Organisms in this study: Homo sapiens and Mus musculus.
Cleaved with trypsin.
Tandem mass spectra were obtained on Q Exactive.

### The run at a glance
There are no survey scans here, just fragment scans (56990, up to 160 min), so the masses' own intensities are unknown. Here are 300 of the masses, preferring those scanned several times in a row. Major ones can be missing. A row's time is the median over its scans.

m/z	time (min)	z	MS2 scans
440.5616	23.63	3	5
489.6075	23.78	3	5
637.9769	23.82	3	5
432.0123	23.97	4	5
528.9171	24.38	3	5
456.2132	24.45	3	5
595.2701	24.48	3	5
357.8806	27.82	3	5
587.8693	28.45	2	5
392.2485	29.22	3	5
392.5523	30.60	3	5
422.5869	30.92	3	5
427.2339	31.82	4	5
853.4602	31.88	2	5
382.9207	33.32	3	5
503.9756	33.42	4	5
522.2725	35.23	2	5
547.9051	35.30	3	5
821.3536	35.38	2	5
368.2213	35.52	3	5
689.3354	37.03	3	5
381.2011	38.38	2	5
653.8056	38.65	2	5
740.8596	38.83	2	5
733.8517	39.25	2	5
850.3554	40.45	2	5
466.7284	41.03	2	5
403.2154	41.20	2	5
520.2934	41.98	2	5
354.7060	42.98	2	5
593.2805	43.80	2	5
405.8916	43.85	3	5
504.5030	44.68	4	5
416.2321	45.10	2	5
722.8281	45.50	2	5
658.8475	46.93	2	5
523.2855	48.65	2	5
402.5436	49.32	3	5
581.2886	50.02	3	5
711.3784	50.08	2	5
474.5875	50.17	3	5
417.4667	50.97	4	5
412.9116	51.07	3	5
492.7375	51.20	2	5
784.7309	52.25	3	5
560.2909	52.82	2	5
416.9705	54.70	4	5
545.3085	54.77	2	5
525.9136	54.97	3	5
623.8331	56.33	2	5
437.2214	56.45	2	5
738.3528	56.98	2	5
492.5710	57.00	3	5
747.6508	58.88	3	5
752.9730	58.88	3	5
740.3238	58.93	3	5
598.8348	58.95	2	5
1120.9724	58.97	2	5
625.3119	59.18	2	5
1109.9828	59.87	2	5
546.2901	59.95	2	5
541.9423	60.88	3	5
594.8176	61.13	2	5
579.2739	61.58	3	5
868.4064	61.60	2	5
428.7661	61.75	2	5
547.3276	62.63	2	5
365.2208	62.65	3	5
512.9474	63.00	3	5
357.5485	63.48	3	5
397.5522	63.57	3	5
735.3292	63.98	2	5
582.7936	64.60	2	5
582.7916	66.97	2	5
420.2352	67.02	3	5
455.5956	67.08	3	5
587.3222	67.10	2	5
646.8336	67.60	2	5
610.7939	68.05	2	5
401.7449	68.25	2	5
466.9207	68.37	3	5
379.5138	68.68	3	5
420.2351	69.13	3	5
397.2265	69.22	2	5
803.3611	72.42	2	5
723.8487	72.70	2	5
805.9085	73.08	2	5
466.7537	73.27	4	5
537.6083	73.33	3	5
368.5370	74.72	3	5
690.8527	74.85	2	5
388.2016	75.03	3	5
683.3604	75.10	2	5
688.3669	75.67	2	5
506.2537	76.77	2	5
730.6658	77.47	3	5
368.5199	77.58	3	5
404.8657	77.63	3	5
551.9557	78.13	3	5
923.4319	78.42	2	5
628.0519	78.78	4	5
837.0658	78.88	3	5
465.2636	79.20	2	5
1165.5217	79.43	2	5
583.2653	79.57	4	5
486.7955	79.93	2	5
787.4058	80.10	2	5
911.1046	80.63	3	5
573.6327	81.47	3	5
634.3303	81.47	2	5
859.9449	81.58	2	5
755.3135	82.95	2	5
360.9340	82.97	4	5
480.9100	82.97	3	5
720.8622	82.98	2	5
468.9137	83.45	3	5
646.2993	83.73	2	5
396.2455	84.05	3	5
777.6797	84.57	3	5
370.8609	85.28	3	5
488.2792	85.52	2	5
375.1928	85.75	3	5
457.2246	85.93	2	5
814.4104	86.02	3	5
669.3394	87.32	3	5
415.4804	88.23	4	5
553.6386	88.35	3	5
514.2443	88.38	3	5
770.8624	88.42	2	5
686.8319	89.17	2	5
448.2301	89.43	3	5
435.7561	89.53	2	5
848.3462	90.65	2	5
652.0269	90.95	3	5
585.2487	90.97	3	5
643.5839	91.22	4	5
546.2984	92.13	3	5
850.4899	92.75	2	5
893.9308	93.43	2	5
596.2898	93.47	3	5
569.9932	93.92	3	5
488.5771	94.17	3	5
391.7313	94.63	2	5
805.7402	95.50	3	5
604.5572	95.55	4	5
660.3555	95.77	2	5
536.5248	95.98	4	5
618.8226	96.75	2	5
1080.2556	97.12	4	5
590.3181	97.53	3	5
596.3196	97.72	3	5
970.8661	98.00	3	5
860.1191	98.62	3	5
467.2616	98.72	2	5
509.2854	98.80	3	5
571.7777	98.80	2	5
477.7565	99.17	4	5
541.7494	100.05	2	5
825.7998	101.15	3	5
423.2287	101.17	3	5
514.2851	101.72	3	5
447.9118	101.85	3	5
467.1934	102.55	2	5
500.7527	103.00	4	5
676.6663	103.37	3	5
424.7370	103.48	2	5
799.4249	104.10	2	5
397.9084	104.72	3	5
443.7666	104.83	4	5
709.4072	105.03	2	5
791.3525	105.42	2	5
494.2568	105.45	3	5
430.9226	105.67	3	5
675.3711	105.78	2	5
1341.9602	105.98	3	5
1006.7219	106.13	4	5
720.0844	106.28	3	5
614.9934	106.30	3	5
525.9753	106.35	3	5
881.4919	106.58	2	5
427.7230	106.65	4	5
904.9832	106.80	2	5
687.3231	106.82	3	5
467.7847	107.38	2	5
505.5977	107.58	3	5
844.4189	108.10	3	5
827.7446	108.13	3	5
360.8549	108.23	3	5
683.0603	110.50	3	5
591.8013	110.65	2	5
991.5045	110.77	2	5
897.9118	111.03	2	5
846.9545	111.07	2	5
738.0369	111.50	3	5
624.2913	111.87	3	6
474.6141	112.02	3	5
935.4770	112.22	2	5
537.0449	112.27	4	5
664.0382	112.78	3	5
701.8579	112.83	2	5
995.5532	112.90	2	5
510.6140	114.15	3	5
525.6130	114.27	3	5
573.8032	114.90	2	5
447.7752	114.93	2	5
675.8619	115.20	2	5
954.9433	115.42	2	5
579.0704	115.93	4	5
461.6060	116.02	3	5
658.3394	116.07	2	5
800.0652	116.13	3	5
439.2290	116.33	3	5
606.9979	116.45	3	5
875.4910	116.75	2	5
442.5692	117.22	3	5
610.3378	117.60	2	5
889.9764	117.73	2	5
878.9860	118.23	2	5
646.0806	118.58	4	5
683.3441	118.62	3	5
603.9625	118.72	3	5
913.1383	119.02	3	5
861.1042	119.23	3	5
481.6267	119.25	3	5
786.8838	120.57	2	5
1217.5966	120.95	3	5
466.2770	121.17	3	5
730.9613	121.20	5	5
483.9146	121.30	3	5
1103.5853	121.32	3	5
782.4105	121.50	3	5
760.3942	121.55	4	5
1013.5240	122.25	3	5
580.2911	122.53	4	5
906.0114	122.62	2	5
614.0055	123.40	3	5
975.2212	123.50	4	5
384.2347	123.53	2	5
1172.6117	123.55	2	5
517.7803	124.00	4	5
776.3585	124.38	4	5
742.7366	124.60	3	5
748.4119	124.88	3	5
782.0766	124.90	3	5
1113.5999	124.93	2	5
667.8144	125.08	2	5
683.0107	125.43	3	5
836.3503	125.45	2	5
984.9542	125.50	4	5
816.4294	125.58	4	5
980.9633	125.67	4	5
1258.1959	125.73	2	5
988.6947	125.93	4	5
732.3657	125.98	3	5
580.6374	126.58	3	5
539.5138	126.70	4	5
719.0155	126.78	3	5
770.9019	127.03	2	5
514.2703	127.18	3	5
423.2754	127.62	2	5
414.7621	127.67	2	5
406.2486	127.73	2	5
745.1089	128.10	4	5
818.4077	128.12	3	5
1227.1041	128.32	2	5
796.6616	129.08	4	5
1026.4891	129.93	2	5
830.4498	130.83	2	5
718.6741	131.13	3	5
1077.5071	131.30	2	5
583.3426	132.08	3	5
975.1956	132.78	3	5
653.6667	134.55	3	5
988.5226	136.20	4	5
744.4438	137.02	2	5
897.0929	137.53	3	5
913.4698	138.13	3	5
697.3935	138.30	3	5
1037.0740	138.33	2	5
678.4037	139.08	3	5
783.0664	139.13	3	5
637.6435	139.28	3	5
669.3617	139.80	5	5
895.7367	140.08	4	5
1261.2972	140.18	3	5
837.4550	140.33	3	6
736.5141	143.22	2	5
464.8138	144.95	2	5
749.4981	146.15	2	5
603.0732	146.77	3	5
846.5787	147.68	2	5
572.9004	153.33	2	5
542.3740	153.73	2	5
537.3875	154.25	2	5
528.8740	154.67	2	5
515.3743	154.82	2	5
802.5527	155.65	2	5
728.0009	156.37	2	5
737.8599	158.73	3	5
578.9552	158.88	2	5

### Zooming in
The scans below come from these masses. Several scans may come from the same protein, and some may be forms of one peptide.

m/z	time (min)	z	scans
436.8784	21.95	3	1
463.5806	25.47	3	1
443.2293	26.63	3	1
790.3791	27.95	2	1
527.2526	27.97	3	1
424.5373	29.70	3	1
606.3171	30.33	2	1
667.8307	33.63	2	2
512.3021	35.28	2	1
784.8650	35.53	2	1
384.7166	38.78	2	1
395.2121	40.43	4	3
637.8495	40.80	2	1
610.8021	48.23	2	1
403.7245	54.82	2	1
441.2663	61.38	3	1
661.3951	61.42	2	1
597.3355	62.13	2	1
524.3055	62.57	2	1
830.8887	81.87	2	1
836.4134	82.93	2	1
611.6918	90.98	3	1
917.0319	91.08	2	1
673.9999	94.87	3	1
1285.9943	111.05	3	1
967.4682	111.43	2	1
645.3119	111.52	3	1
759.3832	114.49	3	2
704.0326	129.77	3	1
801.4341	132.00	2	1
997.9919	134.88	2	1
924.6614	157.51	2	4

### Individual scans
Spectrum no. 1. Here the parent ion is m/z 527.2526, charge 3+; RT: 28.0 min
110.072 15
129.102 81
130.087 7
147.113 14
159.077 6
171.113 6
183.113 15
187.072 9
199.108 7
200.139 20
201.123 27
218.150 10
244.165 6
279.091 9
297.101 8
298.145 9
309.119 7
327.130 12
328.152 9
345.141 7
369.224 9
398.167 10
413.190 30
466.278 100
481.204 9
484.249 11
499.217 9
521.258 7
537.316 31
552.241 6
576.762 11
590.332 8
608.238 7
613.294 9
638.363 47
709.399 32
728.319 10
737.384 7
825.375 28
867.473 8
Interpretation: EVAKPTEPDEHEAK
How sure: probable, 90%
Protein: Protein TANC1 (TANC1, Q9C0D5)
Annotated peaks: [(110.072, "immonium H"), (129.102, "y1-H2O+"), (130.087, "y1-NH3+"), (147.113, "y1+"), (200.139, "y2-H2O+"), (201.123, "a2+"), (218.150, "y2+"), (298.145, "y5-H2O++"), (328.152, "PTE internal"), (413.190, "y7++"), (484.249, "y4+"), (521.258, "precursor-H2O+++"), (576.762, "y10++"), (613.294, "y5+"), (728.319, "y6+"), (737.384, "b7-H2O+"), (825.375, "y7+")]

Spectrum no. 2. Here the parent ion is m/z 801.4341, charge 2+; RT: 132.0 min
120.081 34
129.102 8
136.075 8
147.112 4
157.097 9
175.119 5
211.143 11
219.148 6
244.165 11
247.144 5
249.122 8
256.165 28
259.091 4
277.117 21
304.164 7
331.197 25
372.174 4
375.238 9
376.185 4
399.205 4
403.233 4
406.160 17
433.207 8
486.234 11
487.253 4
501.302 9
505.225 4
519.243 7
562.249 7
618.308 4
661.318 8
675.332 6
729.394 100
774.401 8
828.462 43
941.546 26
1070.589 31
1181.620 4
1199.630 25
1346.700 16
Interpretation: VGVFEEIVPMGISPK
How sure: confident, 99%
Protein: Thiosulfate sulfurtransferase/rhodanese-like domain-containing protein 2 (TSTD2, Q5T7W7)
Annotated peaks: [(120.081, "immonium F"), (129.102, "a2+"), (147.112, "y1+"), (157.097, "b2+"), (219.148, "VF-CO internal"), (244.165, "y2+"), (247.144, "VF internal"), (249.122, "FE-CO internal"), (256.165, "b3+"), (259.091, "EE internal"), (277.117, "FE internal"), (304.164, "GVF internal"), (331.197, "y3+"), (372.174, "EEI internal"), (375.238, "a4+"), (376.185, "VFE internal"), (399.205, "PMGI internal"), (403.233, "b4+"), (406.160, "FEE internal"), (433.207, "GVFE internal"), (486.234, "PMGIS internal"), (501.302, "y5+"), (505.225, "VFEE internal"), (519.243, "FEEI internal"), (661.318, "b6+"), (729.394, "y7+"), (774.401, "b7+"), (828.462, "y8+"), (941.546, "y9+"), (1070.589, "y10+"), (1181.620, "y11-H2O+"), (1199.630, "y11+"), (1346.700, "y12+")]

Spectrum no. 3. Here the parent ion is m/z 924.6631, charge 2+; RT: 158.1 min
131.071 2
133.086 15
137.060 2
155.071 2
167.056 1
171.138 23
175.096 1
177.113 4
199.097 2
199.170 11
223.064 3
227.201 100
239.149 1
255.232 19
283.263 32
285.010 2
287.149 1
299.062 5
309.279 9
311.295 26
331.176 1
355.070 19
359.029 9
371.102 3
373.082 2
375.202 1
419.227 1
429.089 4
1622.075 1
Interpretation: none found

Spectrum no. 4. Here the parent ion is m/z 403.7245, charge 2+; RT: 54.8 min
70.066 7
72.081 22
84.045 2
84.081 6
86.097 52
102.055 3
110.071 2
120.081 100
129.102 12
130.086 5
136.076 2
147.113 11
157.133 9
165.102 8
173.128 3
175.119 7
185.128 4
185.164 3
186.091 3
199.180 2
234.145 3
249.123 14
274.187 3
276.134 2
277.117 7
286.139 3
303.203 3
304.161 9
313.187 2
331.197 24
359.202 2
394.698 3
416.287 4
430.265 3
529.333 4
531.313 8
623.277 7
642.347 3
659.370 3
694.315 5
Interpretation: FQDLGVK
How sure: confident, 99%
Protein: Septin-9 (SEPTIN9, Q9UHD8)
Annotated peaks: [(72.081, "immonium V"), (84.045, "immonium Q-NH3"), (84.081, "immonium K-NH3"), (86.097, "immonium L/I"), (120.081, "immonium F"), (129.102, "y1-H2O+"), (130.086, "y1-NH3+"), (147.113, "y1+"), (276.134, "b2+"), (286.139, "DLG internal"), (303.203, "y3+"), (416.287, "y4+"), (531.313, "y5+"), (642.347, "y6-NH3+"), (659.370, "y6+")]

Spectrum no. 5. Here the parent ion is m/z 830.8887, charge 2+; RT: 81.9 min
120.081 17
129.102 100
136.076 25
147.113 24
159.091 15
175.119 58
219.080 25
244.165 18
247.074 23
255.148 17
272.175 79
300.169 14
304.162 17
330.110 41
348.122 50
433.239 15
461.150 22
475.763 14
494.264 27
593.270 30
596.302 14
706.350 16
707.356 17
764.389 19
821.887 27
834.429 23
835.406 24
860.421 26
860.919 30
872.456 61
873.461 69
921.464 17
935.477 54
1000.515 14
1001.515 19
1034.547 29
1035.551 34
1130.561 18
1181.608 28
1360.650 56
Interpretation: no reliable match

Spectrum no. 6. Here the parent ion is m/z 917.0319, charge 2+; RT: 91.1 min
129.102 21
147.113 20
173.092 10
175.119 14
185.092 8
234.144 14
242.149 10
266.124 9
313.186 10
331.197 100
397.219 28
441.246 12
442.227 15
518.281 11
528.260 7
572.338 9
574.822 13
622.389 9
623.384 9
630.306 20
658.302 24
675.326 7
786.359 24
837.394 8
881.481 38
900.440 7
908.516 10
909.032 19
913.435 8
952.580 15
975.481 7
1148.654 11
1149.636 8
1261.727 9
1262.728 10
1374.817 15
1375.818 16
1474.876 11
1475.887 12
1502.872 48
Interpretation: SLREPVAQPGLLLQPSK
How sure: confident, 99%
Protein: Protein TANC1 (TANC1, Q9C0D5)
Annotated peaks: [(129.102, "y1-H2O+"), (147.113, "y1+"), (185.092, "PS internal"), (234.144, "y2+"), (242.149, "LQ internal"), (313.186, "y3-H2O+"), (331.197, "y3+"), (441.246, "b8++"), (442.227, "y4-NH3+"), (518.281, "b10++"), (572.338, "y5+"), (574.822, "b11++"), (622.389, "PGLLLQ internal"), (881.481, "b8+"), (908.516, "precursor-NH3++"), (952.580, "y9+"), (1148.654, "b11+"), (1261.727, "b12+"), (1262.728, "b12+ isotope"), (1374.817, "b13+"), (1375.818, "b13+ isotope"), (1474.876, "a14+"), (1475.887, "a14+ isotope"), (1502.872, "b14+")]

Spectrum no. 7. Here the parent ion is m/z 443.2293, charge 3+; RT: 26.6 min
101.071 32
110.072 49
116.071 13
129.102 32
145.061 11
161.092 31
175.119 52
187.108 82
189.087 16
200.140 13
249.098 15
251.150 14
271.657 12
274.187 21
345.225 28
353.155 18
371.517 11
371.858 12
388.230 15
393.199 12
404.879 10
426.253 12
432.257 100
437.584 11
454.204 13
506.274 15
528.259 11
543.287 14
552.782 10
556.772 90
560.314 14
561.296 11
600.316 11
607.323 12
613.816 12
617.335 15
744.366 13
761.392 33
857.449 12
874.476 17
Interpretation: TSQHLGSGQSAVR
How sure: confident, 99%
Protein: Protein TANC1 (TANC1, Q9C0D5)
Annotated peaks: [(101.071, "immonium Q"), (110.072, "immonium H"), (145.061, "GS internal"), (161.092, "a2+"), (175.119, "y1+"), (189.087, "b2+"), (251.150, "HL internal"), (271.657, "y5-H2O++"), (274.187, "y2+"), (345.225, "y3+"), (353.155, "SQH internal"), (432.257, "y4+"), (454.204, "b4+"), (506.274, "y10++"), (543.287, "y5-NH3+"), (560.314, "y5+"), (561.296, "y11-H2O++"), (600.316, "y6-NH3+"), (613.816, "y12++"), (617.335, "y6+"), (744.366, "y8-NH3+"), (761.392, "y8+"), (857.449, "y9-NH3+"), (874.476, "y9+")]

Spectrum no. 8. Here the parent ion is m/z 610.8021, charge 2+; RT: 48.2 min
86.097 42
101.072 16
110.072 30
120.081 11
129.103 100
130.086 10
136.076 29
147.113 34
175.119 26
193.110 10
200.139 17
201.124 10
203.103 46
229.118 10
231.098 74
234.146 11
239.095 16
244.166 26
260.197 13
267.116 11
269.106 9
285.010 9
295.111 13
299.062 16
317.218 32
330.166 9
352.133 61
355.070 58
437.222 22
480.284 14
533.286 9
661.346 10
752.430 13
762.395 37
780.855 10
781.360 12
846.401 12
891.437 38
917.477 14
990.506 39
Interpretation: TEVETQQVMR
How sure: confident, 99%
Protein: 5-azacytidine-induced protein 2 (AZI2, Q9H6S1)
Annotated peaks: [(101.072, "immonium Q"), (175.119, "y1+"), (203.103, "a2+"), (231.098, "b2+"), (330.166, "b3+"), (533.286, "y4+"), (661.346, "y5+"), (762.395, "y6+"), (891.437, "y7+"), (990.506, "y8+")]

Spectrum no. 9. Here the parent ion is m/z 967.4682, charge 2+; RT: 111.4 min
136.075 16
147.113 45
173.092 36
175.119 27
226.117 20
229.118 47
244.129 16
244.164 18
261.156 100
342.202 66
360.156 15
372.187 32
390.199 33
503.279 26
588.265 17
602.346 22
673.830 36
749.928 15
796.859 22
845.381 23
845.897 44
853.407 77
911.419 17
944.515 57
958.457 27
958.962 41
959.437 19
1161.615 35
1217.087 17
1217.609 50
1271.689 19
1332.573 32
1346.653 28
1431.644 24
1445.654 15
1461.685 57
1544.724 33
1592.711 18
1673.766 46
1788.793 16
Interpretation: LDLMDEGTDARDVLENK
How sure: probable, 90%
Protein: Dynamin-2 (DNM2, P50570) (or a close relative)
Annotated peaks: [(147.113, "y1+"), (229.118, "b2+"), (244.129, "y2-NH3+"), (261.156, "y2+"), (342.202, "b3+"), (360.156, "DLM internal"), (372.187, "y3-H2O+"), (390.199, "y3+"), (503.279, "y4+"), (588.265, "b5+"), (602.346, "y5+"), (673.830, "y12++"), (796.859, "y14++"), (853.407, "y15++"), (944.515, "y8+"), (958.457, "precursor-H2O++"), (958.962, "precursor-H2O++ isotope"), (1217.609, "y11+"), (1332.573, "b12+"), (1346.653, "y12+"), (1431.644, "b13+"), (1461.685, "y13+"), (1544.724, "b14+"), (1592.711, "y14+"), (1673.766, "b15+")]

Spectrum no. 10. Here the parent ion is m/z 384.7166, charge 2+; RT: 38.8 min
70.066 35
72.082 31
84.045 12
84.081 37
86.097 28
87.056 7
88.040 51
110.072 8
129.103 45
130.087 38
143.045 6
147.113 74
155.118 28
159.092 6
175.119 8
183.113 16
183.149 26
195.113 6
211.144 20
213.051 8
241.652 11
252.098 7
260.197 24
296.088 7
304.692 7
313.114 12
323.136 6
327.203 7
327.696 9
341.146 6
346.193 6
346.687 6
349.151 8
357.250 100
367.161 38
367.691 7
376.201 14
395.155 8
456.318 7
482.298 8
Interpretation: AEPNPLK
How sure: likely, 75%
Protein: Disintegrin and metalloproteinase domain-containing protein 17 (Adam17, Q9Z0F8, Mus musculus), if the peptide is right
Annotated peaks: [(70.066, "immonium P"), (84.045, "immonium E-H2O"), (84.081, "immonium K-NH3"), (86.097, "immonium L/I"), (87.056, "immonium N"), (129.103, "y1-H2O+"), (130.087, "y1-NH3+"), (147.113, "y1+"), (183.149, "PL-CO internal"), (211.144, "PL internal"), (260.197, "y2+"), (323.136, "EPN-H2O internal"), (341.146, "EPN internal"), (357.250, "y3+"), (376.201, "precursor-NH3++"), (395.155, "b4-NH3+")]

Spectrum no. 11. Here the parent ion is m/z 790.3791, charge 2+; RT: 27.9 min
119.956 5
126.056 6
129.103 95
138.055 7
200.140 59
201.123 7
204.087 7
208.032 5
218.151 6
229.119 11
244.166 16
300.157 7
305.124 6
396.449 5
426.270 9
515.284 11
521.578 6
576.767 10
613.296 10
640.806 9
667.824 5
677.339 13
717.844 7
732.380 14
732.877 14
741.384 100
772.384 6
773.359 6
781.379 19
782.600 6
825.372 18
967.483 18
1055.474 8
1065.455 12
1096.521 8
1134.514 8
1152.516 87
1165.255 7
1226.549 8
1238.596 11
The same neutral mass as scan 1, in a different charge state and at about the same time. The peaks in common include that scan's y2+, y5+, y7+ and y10++.
Interpretation: EVAKPTEPDEHEAK
How sure: probable, 90%
Protein: Protein TANC1 (TANC1, Q9C0D5)
Annotated peaks: [(129.103, "y1-H2O+"), (200.140, "y2-H2O+"), (201.123, "a2+"), (218.151, "y2+"), (229.119, "b2+"), (300.157, "b3+"), (576.767, "y10++"), (613.296, "y5+"), (640.806, "y11++"), (667.824, "y12-NH3++"), (781.379, "precursor-H2O++"), (825.372, "y7+"), (967.483, "b9+"), (1055.474, "y9+"), (1096.521, "b10+"), (1134.514, "y10-H2O+"), (1152.516, "y10+")]

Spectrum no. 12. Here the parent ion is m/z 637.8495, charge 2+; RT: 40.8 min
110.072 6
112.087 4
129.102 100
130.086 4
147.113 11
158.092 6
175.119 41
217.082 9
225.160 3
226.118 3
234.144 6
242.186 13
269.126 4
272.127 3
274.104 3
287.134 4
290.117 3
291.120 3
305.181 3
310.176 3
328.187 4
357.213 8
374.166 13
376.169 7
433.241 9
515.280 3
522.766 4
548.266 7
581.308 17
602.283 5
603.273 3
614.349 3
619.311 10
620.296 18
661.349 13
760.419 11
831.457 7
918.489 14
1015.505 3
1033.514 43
Interpretation: LKDSAVLDQSAK
How sure: confident, 99%
Protein: Rab11 family-interacting protein 5 (RAB11FIP5, Q9BXF6)
Annotated peaks: [(129.102, "y1-H2O+"), (130.086, "y1-NH3+"), (147.113, "y1+"), (225.160, "b2-NH3+"), (242.186, "b2+"), (269.126, "QSA-H2O internal"), (274.104, "DSA internal"), (287.134, "QSA internal"), (305.181, "y3+"), (328.187, "VLD internal"), (357.213, "b3+"), (433.241, "y4+"), (515.280, "b5+"), (548.266, "y5+"), (581.308, "y11++"), (614.349, "b6+"), (661.349, "y6+"), (760.419, "y7+"), (831.457, "y8+"), (918.489, "y9+"), (1015.505, "y10-H2O+"), (1033.514, "y10+")]

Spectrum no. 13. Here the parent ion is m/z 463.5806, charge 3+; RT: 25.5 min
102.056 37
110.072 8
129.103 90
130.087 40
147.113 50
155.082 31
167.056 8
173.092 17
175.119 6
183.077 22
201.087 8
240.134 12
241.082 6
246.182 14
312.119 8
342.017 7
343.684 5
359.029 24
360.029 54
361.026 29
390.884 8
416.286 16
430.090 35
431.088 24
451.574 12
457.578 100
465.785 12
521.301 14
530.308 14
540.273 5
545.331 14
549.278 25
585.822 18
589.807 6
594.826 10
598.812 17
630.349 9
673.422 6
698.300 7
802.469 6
Interpretation: EAEEKEKEGIVK
How sure: confident, 99%
Protein: FACT complex subunit SPT16 (SUPT16H, Q9Y5B9)
Annotated peaks: [(102.056, "a1+"), (129.103, "y1-H2O+"), (130.087, "y1-NH3+"), (147.113, "y1+"), (173.092, "a2+"), (183.077, "b2-H2O+"), (201.087, "b2+"), (246.182, "y2+"), (312.119, "b3-H2O+"), (416.286, "y4+"), (457.578, "precursor-H2O+++"), (465.785, "y8++"), (521.301, "y9-H2O++"), (530.308, "y9++"), (545.331, "y5+"), (585.822, "y10-H2O++"), (594.826, "y10++"), (630.349, "y11++"), (673.422, "y6+"), (698.300, "b6-H2O+"), (802.469, "y7+")]

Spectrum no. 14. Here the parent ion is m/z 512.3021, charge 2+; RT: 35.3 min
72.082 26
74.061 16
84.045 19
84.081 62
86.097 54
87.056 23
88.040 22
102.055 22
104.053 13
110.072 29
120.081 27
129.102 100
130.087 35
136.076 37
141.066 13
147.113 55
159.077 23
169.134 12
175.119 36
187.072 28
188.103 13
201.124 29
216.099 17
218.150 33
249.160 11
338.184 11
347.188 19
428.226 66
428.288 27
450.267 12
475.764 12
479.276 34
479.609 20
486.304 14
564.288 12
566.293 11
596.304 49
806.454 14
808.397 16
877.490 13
Interpretation: RGVDPAPLAK
How sure: confident, 99%
Protein: E3 ubiquitin-protein ligase HECTD1 (HECTD1, Q9ULT8)
Annotated peaks: [(72.082, "immonium V"), (84.081, "immonium K-NH3"), (86.097, "immonium L/I"), (88.040, "immonium D"), (129.102, "y1-H2O+"), (130.087, "y1-NH3+"), (147.113, "y1+"), (201.124, "y2-NH3+"), (218.150, "y2+"), (338.184, "b7-H2O++"), (347.188, "b7++"), (428.226, "b4+"), (428.288, "y4+"), (806.454, "b8+"), (877.490, "b9+")]

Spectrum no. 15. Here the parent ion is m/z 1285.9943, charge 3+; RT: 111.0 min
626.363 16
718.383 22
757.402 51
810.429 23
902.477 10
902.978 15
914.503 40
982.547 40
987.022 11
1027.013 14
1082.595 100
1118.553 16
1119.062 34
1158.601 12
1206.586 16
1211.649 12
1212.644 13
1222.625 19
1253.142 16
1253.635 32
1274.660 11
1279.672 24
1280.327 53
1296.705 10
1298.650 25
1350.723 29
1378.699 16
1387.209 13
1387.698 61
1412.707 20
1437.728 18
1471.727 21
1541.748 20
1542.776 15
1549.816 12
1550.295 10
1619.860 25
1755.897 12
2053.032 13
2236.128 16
Interpretation: RVEIQMPKPAEAPTAPSPAQ[Deamidated]TLENSEPAPVSQLQSR
How sure: possible, 45%
Protein: Septin-9 (SEPTIN9, Q9UHD8), if the peptide is right
Annotated peaks: [(626.363, "b5+"), (718.383, "y6+"), (757.402, "b6+"), (810.429, "b15++"), (902.477, "b17++"), (902.978, "b17++ isotope"), (914.503, "y8+"), (982.547, "b8+"), (1027.013, "y19++"), (1082.595, "y10+"), (1119.062, "y21++"), (1211.649, "y11+"), (1212.644, "y11+ isotope"), (1222.625, "b23++"), (1253.635, "y24++"), (1279.672, "b11+"), (1280.327, "precursor-NH3+++"), (1298.650, "y12+"), (1350.723, "b12+"), (1378.699, "b26-H2O++"), (1387.698, "b26++"), (1412.707, "y13+"), (1437.728, "y28++"), (1471.727, "b28++"), (1541.748, "y14+"), (1550.295, "y30++"), (1619.860, "b15+"), (1755.897, "y16+"), (2053.032, "y19+")]

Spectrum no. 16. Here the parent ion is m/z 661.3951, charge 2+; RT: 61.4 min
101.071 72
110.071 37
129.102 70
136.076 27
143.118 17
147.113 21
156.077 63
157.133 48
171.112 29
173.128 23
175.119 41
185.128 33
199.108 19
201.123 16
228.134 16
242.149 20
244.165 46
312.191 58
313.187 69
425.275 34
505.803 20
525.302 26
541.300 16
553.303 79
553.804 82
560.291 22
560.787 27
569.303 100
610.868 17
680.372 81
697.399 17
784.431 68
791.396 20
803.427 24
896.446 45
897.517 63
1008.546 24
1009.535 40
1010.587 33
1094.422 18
Interpretation: TPIILSKPPAER
How sure: confident, 99%
Protein: Nonsense-mediated mRNA decay factor SMG9 (SMG9, Q9H0W8)
Annotated peaks: [(171.112, "a2+"), (175.119, "y1+"), (199.108, "b2+"), (312.191, "b3+"), (313.187, "SKP internal"), (425.275, "b4+"), (505.803, "y9++"), (569.303, "y5+"), (610.868, "y11++"), (680.372, "y6-NH3+"), (697.399, "y6+"), (784.431, "y7+"), (897.517, "y8+")]

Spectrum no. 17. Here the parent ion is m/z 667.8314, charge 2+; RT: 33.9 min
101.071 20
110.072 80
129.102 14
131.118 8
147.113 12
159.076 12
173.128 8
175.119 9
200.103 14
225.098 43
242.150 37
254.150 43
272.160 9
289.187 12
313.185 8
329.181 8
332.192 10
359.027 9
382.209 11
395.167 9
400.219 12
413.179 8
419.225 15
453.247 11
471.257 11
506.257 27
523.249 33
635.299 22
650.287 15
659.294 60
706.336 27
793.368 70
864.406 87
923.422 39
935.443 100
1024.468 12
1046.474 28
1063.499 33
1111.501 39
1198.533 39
Interpretation: ASIQAASAESSGQK
How sure: confident, 99%
Protein: Deoxynucleotidyltransferase terminal-interacting protein 2 (DNTTIP2, Q5QJE6)
Annotated peaks: [(101.071, "immonium Q"), (129.102, "y1-H2O+"), (147.113, "y1+"), (159.076, "b2+"), (200.103, "QA internal"), (242.150, "IQ internal"), (254.150, "b3-H2O+"), (272.160, "b3+"), (313.185, "IQA internal"), (329.181, "SIQ internal"), (332.192, "y3+"), (382.209, "b4-H2O+"), (400.219, "b4+"), (419.225, "y4+"), (453.247, "b5-H2O+"), (471.257, "b5+"), (506.257, "y5+"), (523.249, "y11-H2O++"), (635.299, "y6+"), (706.336, "y7+"), (793.368, "y8+"), (864.406, "y9+"), (935.443, "y10+"), (1046.474, "y11-NH3+"), (1063.499, "y11+")]
Further peaks fit a co-eluting peptide: HSSTPNSSEFSR (2+, m/z 668.30): y1+ 175.119, b2+ 225.098, b4+ 413.179, y8+ 923.422, y9+ 1024.468, y10+ 1111.501, y11+ 1198.533

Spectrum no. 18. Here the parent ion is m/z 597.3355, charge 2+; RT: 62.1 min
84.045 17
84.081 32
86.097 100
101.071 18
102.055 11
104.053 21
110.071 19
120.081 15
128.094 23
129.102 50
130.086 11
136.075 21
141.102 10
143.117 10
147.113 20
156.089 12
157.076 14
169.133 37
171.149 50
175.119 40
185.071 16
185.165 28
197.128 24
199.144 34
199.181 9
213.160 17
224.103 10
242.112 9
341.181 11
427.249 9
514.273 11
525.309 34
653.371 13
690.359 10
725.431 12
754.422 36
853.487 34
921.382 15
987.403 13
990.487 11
Interpretation: GSPVVTHDLLR
How sure: confident, 99%
Protein: E3 ubiquitin-protein ligase HECTD1 (HECTD1, Q9ULT8)
Annotated peaks: [(86.097, "immonium L/I"), (110.071, "immonium H"), (175.119, "y1+"), (224.103, "b3-H2O+"), (242.112, "b3+"), (341.181, "b4+"), (427.249, "y7++"), (525.309, "y9++"), (653.371, "y5+"), (754.422, "y6+"), (853.487, "y7+")]

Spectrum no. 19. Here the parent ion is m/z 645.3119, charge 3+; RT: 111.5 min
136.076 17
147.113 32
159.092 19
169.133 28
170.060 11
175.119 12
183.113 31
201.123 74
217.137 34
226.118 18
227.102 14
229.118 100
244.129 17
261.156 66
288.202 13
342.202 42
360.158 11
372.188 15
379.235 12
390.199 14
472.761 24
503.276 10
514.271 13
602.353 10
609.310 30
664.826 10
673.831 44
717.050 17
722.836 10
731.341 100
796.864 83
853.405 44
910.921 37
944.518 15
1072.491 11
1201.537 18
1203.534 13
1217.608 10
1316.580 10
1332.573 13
Same neutral mass as scan 9, in a different charge state and at about the same time. Shared peaks include scan 9's y2+, y3+, y5+, y8+, y11+, y12++, y14++ and y15++.
Interpretation: LDLMDEGTDARDVLENK
How sure: confident, 99%
Protein: Dynamin-2 (DNM2, P50570) (or a close relative)
Annotated peaks: [(147.113, "y1+"), (201.123, "a2+"), (229.118, "b2+"), (244.129, "y2-NH3+"), (261.156, "y2+"), (342.202, "b3+"), (360.158, "DLM internal"), (372.188, "y3-H2O+"), (390.199, "y3+"), (472.761, "y8++"), (602.353, "y5+"), (609.310, "y11++"), (664.826, "y12-H2O++"), (673.831, "y12++"), (722.836, "y13-NH3++"), (731.341, "y13++"), (796.864, "y14++"), (853.405, "y15++"), (910.921, "y16++"), (944.518, "y8+"), (1217.608, "y11+"), (1332.573, "b12+")]

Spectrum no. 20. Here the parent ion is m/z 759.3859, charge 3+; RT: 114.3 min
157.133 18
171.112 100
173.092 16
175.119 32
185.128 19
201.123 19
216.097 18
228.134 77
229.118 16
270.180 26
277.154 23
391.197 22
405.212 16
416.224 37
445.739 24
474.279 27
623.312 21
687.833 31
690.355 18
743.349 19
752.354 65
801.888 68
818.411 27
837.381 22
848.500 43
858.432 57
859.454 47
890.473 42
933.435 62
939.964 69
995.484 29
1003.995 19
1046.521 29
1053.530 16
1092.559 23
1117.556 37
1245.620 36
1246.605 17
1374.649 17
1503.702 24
Interpretation: AVVQYLVEEGAAIDQTDKNGR
How sure: confident, 99%
Protein: Protein TANC1 (TANC1, Q9C0D5)
Annotated peaks: [(157.133, "AI-CO internal"), (171.112, "b2+"), (175.119, "y1+"), (185.128, "AI internal"), (201.123, "VE-CO internal"), (228.134, "VQ internal"), (229.118, "VE internal"), (270.180, "b3+"), (277.154, "YL internal"), (391.197, "VQY internal"), (405.212, "QYL internal"), (474.279, "y4+"), (623.312, "y12++"), (687.833, "y13++"), (690.355, "y6+"), (743.349, "y14-H2O++"), (752.354, "y14++"), (801.888, "y15++"), (818.411, "y7+"), (858.432, "y16++"), (933.435, "y8+"), (939.964, "y17++"), (995.484, "y18-NH3++"), (1003.995, "y18++"), (1046.521, "y9+"), (1053.530, "y19++"), (1117.556, "y10+"), (1245.620, "y12+"), (1374.649, "y13+"), (1503.702, "y14+")]

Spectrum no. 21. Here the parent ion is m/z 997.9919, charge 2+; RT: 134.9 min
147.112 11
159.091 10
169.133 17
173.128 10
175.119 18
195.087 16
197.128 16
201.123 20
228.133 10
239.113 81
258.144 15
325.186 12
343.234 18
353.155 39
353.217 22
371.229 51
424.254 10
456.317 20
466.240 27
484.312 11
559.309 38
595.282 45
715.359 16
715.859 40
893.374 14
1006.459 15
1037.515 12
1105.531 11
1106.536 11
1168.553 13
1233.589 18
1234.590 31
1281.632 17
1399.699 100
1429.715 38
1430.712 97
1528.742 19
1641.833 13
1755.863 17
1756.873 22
Interpretation: IGEDAEVLMSLYDPVESK
How sure: probable, 90%
Protein: Dedicator of cytokinesis protein 1 (DOCK1, Q14185)
Annotated peaks: [(147.112, "y1+"), (559.309, "y5+"), (1037.515, "y9+"), (1168.553, "y10+"), (1281.632, "y11+")]
Further peaks fit a co-eluting peptide: THNLEPYFESFINNLR (2+, m/z 997.49): y1+ 175.119, b2+ 239.113, b3+ 353.155, b4+ 466.240, b5+ 595.282, y11+ 1399.699, y12+ 1528.742, y13+ 1641.833, y14+ 1755.863

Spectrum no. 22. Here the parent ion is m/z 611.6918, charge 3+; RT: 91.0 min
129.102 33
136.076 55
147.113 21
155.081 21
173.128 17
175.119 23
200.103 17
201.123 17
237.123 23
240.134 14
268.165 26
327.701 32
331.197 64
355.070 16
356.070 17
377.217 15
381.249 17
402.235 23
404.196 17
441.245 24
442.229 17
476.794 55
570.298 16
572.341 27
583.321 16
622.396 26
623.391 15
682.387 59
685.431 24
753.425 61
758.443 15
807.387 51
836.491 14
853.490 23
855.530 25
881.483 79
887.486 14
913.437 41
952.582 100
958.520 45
The same neutral mass as scan 6, at another charge and at about the same time. Shared peaks include scan 6's b8+, b8++, y1+, y3+, y5+ and y9+.
Interpretation: SLREPVAQPGLLLQPSK
How sure: confident, 99%
Protein: Protein TANC1 (TANC1, Q9C0D5)
Annotated peaks: [(129.102, "y1-H2O+"), (147.113, "y1+"), (155.081, "PG internal"), (173.128, "a2+"), (200.103, "AQ internal"), (201.123, "b2+"), (268.165, "PVA internal"), (331.197, "y3+"), (377.217, "b7++"), (381.249, "PGLL internal"), (441.245, "b8++"), (442.229, "y4-NH3+"), (476.794, "y9++"), (572.341, "y5+"), (583.321, "b5+"), (622.396, "PGLLLQ internal"), (682.387, "b6+"), (753.425, "b7+"), (853.490, "a8+"), (855.530, "y8+"), (881.483, "b8+"), (952.582, "y9+")]

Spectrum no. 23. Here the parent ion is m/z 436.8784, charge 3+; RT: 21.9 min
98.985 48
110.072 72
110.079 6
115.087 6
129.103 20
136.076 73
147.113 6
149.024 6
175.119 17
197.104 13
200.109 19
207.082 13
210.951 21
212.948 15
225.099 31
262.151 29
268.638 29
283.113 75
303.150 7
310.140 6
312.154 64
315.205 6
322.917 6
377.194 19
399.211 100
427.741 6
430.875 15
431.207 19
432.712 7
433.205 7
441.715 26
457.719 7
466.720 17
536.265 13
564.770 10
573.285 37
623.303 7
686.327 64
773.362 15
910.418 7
Interpretation: YGRPPDSHHSR
How sure: confident, 99%
Protein: Serine/arginine-rich splicing factor 2 (SRSF2, Q01130)
Annotated peaks: [(110.072, "immonium H"), (136.076, "immonium Y"), (175.119, "y1+"), (197.104, "SH-CO internal"), (200.109, "y3++"), (225.099, "SH internal"), (262.151, "y2+"), (268.638, "y4++"), (303.150, "y5-H2O++"), (310.140, "PPD internal"), (312.154, "y5++"), (377.194, "b3+"), (399.211, "y3+"), (430.875, "precursor-H2O+++"), (431.207, "precursor-NH3+++"), (457.719, "y8-H2O++"), (466.720, "y8++"), (536.265, "y4+"), (564.770, "y10-NH3++"), (573.285, "y10++"), (623.303, "y5+"), (686.327, "b6+"), (773.362, "b7+"), (910.418, "b8+")]

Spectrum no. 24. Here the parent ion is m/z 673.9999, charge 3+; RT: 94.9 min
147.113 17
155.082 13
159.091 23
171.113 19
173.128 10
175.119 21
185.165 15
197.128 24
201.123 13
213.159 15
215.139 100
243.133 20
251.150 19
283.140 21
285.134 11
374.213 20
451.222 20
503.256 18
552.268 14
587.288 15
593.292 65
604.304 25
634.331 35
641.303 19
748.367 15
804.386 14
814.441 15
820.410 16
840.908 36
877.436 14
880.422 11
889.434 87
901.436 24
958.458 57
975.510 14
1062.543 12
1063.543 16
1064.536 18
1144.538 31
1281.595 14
Interpretation: ELPGQTLHWGPEATEAAGR
How sure: confident, 99%
Protein: Protein scribble homolog (SCRIB, Q14160)
Annotated peaks: [(155.082, "PG internal"), (159.091, "immonium W"), (175.119, "y1+"), (215.139, "a2+"), (243.133, "b2+"), (251.150, "LH internal"), (283.140, "PGQ internal"), (374.213, "y4+"), (451.222, "y9++"), (503.256, "y5+"), (593.292, "y17+++"), (604.304, "y6+"), (634.331, "PGQTLH internal"), (641.303, "y12++"), (748.367, "y14++"), (804.386, "y8+"), (840.908, "y16++"), (880.422, "y17-H2O++"), (889.434, "y17++"), (901.436, "y9+"), (958.458, "y10+"), (1062.543, "b9+"), (1144.538, "y11+"), (1281.595, "y12+")]

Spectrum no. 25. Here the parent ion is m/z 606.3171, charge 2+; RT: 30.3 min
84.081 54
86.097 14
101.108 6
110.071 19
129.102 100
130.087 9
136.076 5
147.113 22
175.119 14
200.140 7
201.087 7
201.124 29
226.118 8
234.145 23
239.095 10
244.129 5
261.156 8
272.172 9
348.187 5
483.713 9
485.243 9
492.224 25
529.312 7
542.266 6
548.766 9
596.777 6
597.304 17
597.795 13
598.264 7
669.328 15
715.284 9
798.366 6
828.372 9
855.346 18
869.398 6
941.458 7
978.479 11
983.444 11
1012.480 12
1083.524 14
Interpretation: KAAIISAEGDSK + a sodium ion in place of a proton (+21.982 Da) (site open)
How sure: probable, 90%
Protein: Prohibitin 1 (PHB1, P35232)
Annotated peaks: [(84.081, "immonium K-NH3"), (86.097, "immonium L/I"), (101.108, "a1+"), (129.102, "y1-H2O+"), (130.087, "y1-NH3+"), (147.113, "y1+"), (200.140, "b2+"), (234.145, "y2+"), (542.266, "y11++"), (597.304, "precursor-H2O++"), (597.795, "precursor-NH3++"), (715.284, "y7+"), (828.372, "y8+"), (941.458, "y9+"), (978.479, "b10+"), (1012.480, "y10+"), (1083.524, "y11+")]

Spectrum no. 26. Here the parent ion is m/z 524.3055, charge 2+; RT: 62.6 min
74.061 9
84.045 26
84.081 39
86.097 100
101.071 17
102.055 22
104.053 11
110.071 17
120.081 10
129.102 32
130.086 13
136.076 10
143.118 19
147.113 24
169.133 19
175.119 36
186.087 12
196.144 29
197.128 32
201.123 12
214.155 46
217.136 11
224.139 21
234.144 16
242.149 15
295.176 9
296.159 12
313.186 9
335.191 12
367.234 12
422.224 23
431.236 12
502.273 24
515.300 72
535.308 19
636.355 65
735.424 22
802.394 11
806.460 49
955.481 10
Interpretation: QLAVTLSTSK
How sure: confident, 99%
Protein: Thiosulfate sulfurtransferase/rhodanese-like domain-containing protein 2 (TSTD2, Q5T7W7)
Annotated peaks: [(74.061, "immonium T"), (84.045, "immonium Q-NH3"), (84.081, "immonium K-NH3"), (86.097, "immonium L/I"), (101.071, "a1+"), (129.102, "y1-H2O+"), (130.086, "y1-NH3+"), (147.113, "y1+"), (201.123, "VT internal"), (214.155, "a2+"), (224.139, "b2-H2O+"), (234.144, "y2+"), (242.149, "b2+"), (295.176, "b3-H2O+"), (296.159, "b3-NH3+"), (313.186, "b3+"), (335.191, "y3+"), (422.224, "y4+"), (515.300, "precursor-H2O++"), (535.308, "y5+"), (636.355, "y6+"), (735.424, "y7+"), (806.460, "y8+")]

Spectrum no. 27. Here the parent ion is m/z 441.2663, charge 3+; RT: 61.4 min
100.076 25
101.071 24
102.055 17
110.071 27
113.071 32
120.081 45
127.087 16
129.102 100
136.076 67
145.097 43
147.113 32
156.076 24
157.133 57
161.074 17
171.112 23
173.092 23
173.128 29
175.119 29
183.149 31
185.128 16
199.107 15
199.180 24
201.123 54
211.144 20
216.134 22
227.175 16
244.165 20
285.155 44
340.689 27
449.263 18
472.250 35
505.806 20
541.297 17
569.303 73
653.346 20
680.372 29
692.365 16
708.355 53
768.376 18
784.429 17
Same neutral mass as scan 16, at another charge and at about the same time. The peaks in common include that scan's b2+, y1+, y5+, y7+ and y9++.
Interpretation: TPIILSKPPAER
How sure: confident, 99%
Protein: Nonsense-mediated mRNA decay factor SMG9 (SMG9, Q9H0W8)
Annotated peaks: [(102.055, "immonium E"), (171.112, "a2+"), (175.119, "y1+"), (199.107, "b2+"), (285.155, "y5++"), (340.689, "y6-NH3++"), (449.263, "y8++"), (472.250, "y4+"), (505.806, "y9++"), (569.303, "y5+"), (680.372, "y6-NH3+"), (784.429, "y7+")]

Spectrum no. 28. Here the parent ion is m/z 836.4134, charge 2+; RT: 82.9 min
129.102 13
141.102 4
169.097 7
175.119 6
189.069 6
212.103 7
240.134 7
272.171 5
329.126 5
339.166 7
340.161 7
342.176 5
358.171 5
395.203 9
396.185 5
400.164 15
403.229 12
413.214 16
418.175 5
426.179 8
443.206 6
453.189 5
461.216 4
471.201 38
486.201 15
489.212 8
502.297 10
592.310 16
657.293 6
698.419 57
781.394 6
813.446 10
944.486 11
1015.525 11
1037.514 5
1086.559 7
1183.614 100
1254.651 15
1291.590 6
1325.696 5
Interpretation: GMGTAAPAAMDPVVGQAK
How sure: confident, 99%
Protein: Nonsense-mediated mRNA decay factor SMG9 (SMG9, Q9H0W8)
Annotated peaks: [(129.102, "y1-H2O+"), (141.102, "AP-CO internal"), (169.097, "AP internal"), (189.069, "b2+"), (240.134, "AAP internal"), (329.126, "b4-H2O+"), (400.164, "b5-H2O+"), (403.229, "y4+"), (418.175, "b5+"), (461.216, "a6+"), (471.201, "b6-H2O+"), (486.201, "PAAMD internal"), (489.212, "b6+"), (502.297, "y5+"), (592.310, "y12++"), (698.419, "y7+"), (813.446, "y8+"), (944.486, "y9+"), (1015.525, "y10+"), (1086.559, "y11+"), (1183.614, "y12+"), (1254.651, "y13+"), (1325.696, "y14+")]

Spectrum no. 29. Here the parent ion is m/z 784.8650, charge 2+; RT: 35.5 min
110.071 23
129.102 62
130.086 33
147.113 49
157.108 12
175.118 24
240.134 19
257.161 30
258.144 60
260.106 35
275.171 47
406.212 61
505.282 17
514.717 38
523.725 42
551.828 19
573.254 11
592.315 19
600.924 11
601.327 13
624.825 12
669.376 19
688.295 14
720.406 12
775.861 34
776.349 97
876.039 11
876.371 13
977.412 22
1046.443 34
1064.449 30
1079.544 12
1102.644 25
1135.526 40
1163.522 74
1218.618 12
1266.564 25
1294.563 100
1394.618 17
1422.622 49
Interpretation: RDASEETSTSVMQK
How sure: confident, 99%
Protein: Nonsense-mediated mRNA decay factor SMG9 (SMG9, Q9H0W8)
Annotated peaks: [(129.102, "y1-H2O+"), (130.086, "y1-NH3+"), (147.113, "y1+"), (257.161, "y2-H2O+"), (258.144, "y2-NH3+"), (260.106, "MQ internal"), (275.171, "y2+"), (406.212, "y3+"), (505.282, "y4+"), (523.725, "b10-H2O++"), (573.254, "b11-H2O++"), (592.315, "y5+"), (688.295, "b6+"), (775.861, "precursor-H2O++"), (776.349, "precursor-NH3++"), (876.371, "b8+"), (977.412, "b9+"), (1046.443, "b10-H2O+"), (1064.449, "b10+"), (1135.526, "a11+"), (1163.522, "b11+"), (1266.564, "a12+"), (1294.563, "b12+"), (1394.618, "y13-H2O+"), (1422.622, "b13+")]

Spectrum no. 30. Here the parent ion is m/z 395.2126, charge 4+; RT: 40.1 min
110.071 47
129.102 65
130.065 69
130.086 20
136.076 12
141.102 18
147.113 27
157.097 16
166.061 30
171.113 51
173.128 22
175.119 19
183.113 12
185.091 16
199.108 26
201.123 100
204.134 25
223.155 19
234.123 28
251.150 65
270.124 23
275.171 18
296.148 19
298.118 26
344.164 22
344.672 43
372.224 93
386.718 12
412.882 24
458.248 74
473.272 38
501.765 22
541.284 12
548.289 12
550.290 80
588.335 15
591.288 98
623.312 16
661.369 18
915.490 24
Interpretation: DLLHPSPEEEKRK
How sure: probable, 90%
Protein: Small ribosomal subunit protein eS27 (RPS27, P42677)
Annotated peaks: [(110.071, "immonium H"), (129.102, "y1-H2O+"), (130.086, "y1-NH3+"), (147.113, "y1+"), (201.123, "a2+"), (412.882, "y10+++"), (458.248, "y7++"), (501.765, "y8++"), (541.284, "y9-H2O++"), (550.290, "y9++"), (915.490, "y7+")]

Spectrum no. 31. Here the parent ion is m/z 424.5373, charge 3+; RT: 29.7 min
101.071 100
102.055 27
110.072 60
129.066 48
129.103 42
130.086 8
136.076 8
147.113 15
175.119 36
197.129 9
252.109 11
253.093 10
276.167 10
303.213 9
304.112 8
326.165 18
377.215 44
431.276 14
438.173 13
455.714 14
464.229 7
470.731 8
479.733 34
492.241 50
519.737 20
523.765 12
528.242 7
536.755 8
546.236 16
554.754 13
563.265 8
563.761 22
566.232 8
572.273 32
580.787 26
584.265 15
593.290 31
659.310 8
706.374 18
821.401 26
Interpretation: GAANHDLTDTTR
How sure: confident, 99%
Protein: DISP complex protein LRCH3 (LRCH3, Q96II8)
Annotated peaks: [(101.071, "a2+"), (110.072, "immonium H"), (129.066, "b2+"), (175.119, "y1+"), (252.109, "NH internal"), (253.093, "HD internal"), (276.167, "y2+"), (377.215, "y3+"), (438.173, "ANHD internal"), (470.731, "y8-H2O++"), (479.733, "y8++"), (492.241, "y4+"), (528.242, "y9-NH3++"), (536.755, "y9++"), (563.265, "y10-H2O++"), (563.761, "y10-NH3++"), (566.232, "b6+"), (572.273, "y10++"), (593.290, "y5+"), (706.374, "y6+"), (821.401, "y7+")]

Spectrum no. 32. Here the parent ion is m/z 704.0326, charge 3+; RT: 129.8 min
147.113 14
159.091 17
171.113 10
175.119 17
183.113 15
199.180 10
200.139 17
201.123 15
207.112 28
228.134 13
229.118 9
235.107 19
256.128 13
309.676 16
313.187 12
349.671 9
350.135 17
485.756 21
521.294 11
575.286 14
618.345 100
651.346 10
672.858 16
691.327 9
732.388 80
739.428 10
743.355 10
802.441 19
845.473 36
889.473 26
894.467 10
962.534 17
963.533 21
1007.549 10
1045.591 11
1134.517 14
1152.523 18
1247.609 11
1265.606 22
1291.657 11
Interpretation: FSDLDLKDMSLINPSSSLK
How sure: confident, 99%
Protein: Thiosulfate sulfurtransferase/rhodanese-like domain-containing protein 2 (TSTD2, Q5T7W7)
Annotated peaks: [(147.113, "y1+"), (183.113, "SL-H2O internal"), (200.139, "IN-CO internal"), (201.123, "SL internal"), (207.112, "a2+"), (228.134, "IN internal"), (229.118, "DL internal"), (235.107, "b2+"), (309.676, "y6++"), (350.135, "b3+"), (521.294, "y5+"), (618.345, "y6+"), (691.327, "b6+"), (732.388, "y7+"), (845.473, "y8+"), (1045.591, "y10+"), (1134.517, "b10-H2O+"), (1152.523, "b10+"), (1265.606, "b11+"), (1291.657, "y12+")]

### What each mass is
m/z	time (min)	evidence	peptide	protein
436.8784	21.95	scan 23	YGRPPDSHHSR	SRSF2
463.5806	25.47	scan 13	EAEEKEKEGIVK	SUPT16H
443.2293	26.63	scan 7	TSQHLGSGQSAVR	TANC1
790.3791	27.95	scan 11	EVAKPTEPDEHEAK	TANC1
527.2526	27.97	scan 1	EVAKPTEPDEHEAK	TANC1
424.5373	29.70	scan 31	GAANHDLTDTTR	LRCH3
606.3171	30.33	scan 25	KAAIISAEGDSK with a sodium ion in place of a proton (+21.982 Da) (unlocalised)	PHB1
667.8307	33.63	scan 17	ASIQAASAESSGQK	DNTTIP2
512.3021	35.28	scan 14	RGVDPAPLAK	HECTD1
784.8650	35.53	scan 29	RDASEETSTSVMQK	SMG9
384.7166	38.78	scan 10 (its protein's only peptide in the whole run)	AEPNPLK (uncertain)	Adam17, if the peptide is right (rests on one peptide)
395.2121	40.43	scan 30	DLLHPSPEEEKRK	RPS27
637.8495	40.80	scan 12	LKDSAVLDQSAK	RAB11FIP5
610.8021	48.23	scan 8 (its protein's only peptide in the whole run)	TEVETQQVMR	AZI2 (rests on one peptide)
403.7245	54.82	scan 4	FQDLGVK	SEPTIN9
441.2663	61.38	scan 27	TPIILSKPPAER	SMG9
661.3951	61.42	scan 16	TPIILSKPPAER	SMG9
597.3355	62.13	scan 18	GSPVVTHDLLR	HECTD1
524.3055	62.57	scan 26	QLAVTLSTSK	TSTD2
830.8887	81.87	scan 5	no label	-
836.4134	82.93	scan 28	GMGTAAPAAMDPVVGQAK	SMG9
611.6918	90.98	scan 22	SLREPVAQPGLLLQPSK	TANC1
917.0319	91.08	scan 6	SLREPVAQPGLLLQPSK	TANC1
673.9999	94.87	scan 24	ELPGQTLHWGPEATEAAGR	SCRIB
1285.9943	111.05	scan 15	RVEIQMPKPAEAPTAPSPAQ[Deamidated]TLENSEPAPVSQLQSR (only a guess)	SEPTIN9, if the peptide is right
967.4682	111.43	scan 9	LDLMDEGTDARDVLENK	DNM2 (or a close relative)
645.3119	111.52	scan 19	LDLMDEGTDARDVLENK	DNM2 (or a close relative)
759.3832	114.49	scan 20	AVVQYLVEEGAAIDQTDKNGR	TANC1
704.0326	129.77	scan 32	FSDLDLKDMSLINPSSSLK	TSTD2
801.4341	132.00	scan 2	VGVFEEIVPMGISPK	TSTD2
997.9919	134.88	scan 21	IGEDAEVLMSLYDPVESK	DOCK1
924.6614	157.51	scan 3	no label	-

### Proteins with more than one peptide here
- Scans 1, 6, 7, 11, 20 and 22: 4 peptides of Protein TANC1 (TANC1, Q9C0D5). These scans cover residues 111-124, 1192-1212, 1513-1529 and 1536-1548 of its 1861 residues.
- Scans 2, 26 and 32: 3 peptides of Thiosulfate sulfurtransferase/rhodanese-like domain-containing protein 2 (TSTD2, Q5T7W7). These scans cover residues 20-38, 114-123 and 257-271 of its 516 residues.
- Scans 14 and 18: 2 peptides of E3 ubiquitin-protein ligase HECTD1 (HECTD1, Q9ULT8). These scans cover residues 220-229 and 289-299 of its 2610 residues.
- Scans 16, 27, 28 and 29: 3 peptides of Nonsense-mediated mRNA decay factor SMG9 (SMG9, Q9H0W8). These scans cover residues 50-75 and 153-170 of its 520 residues.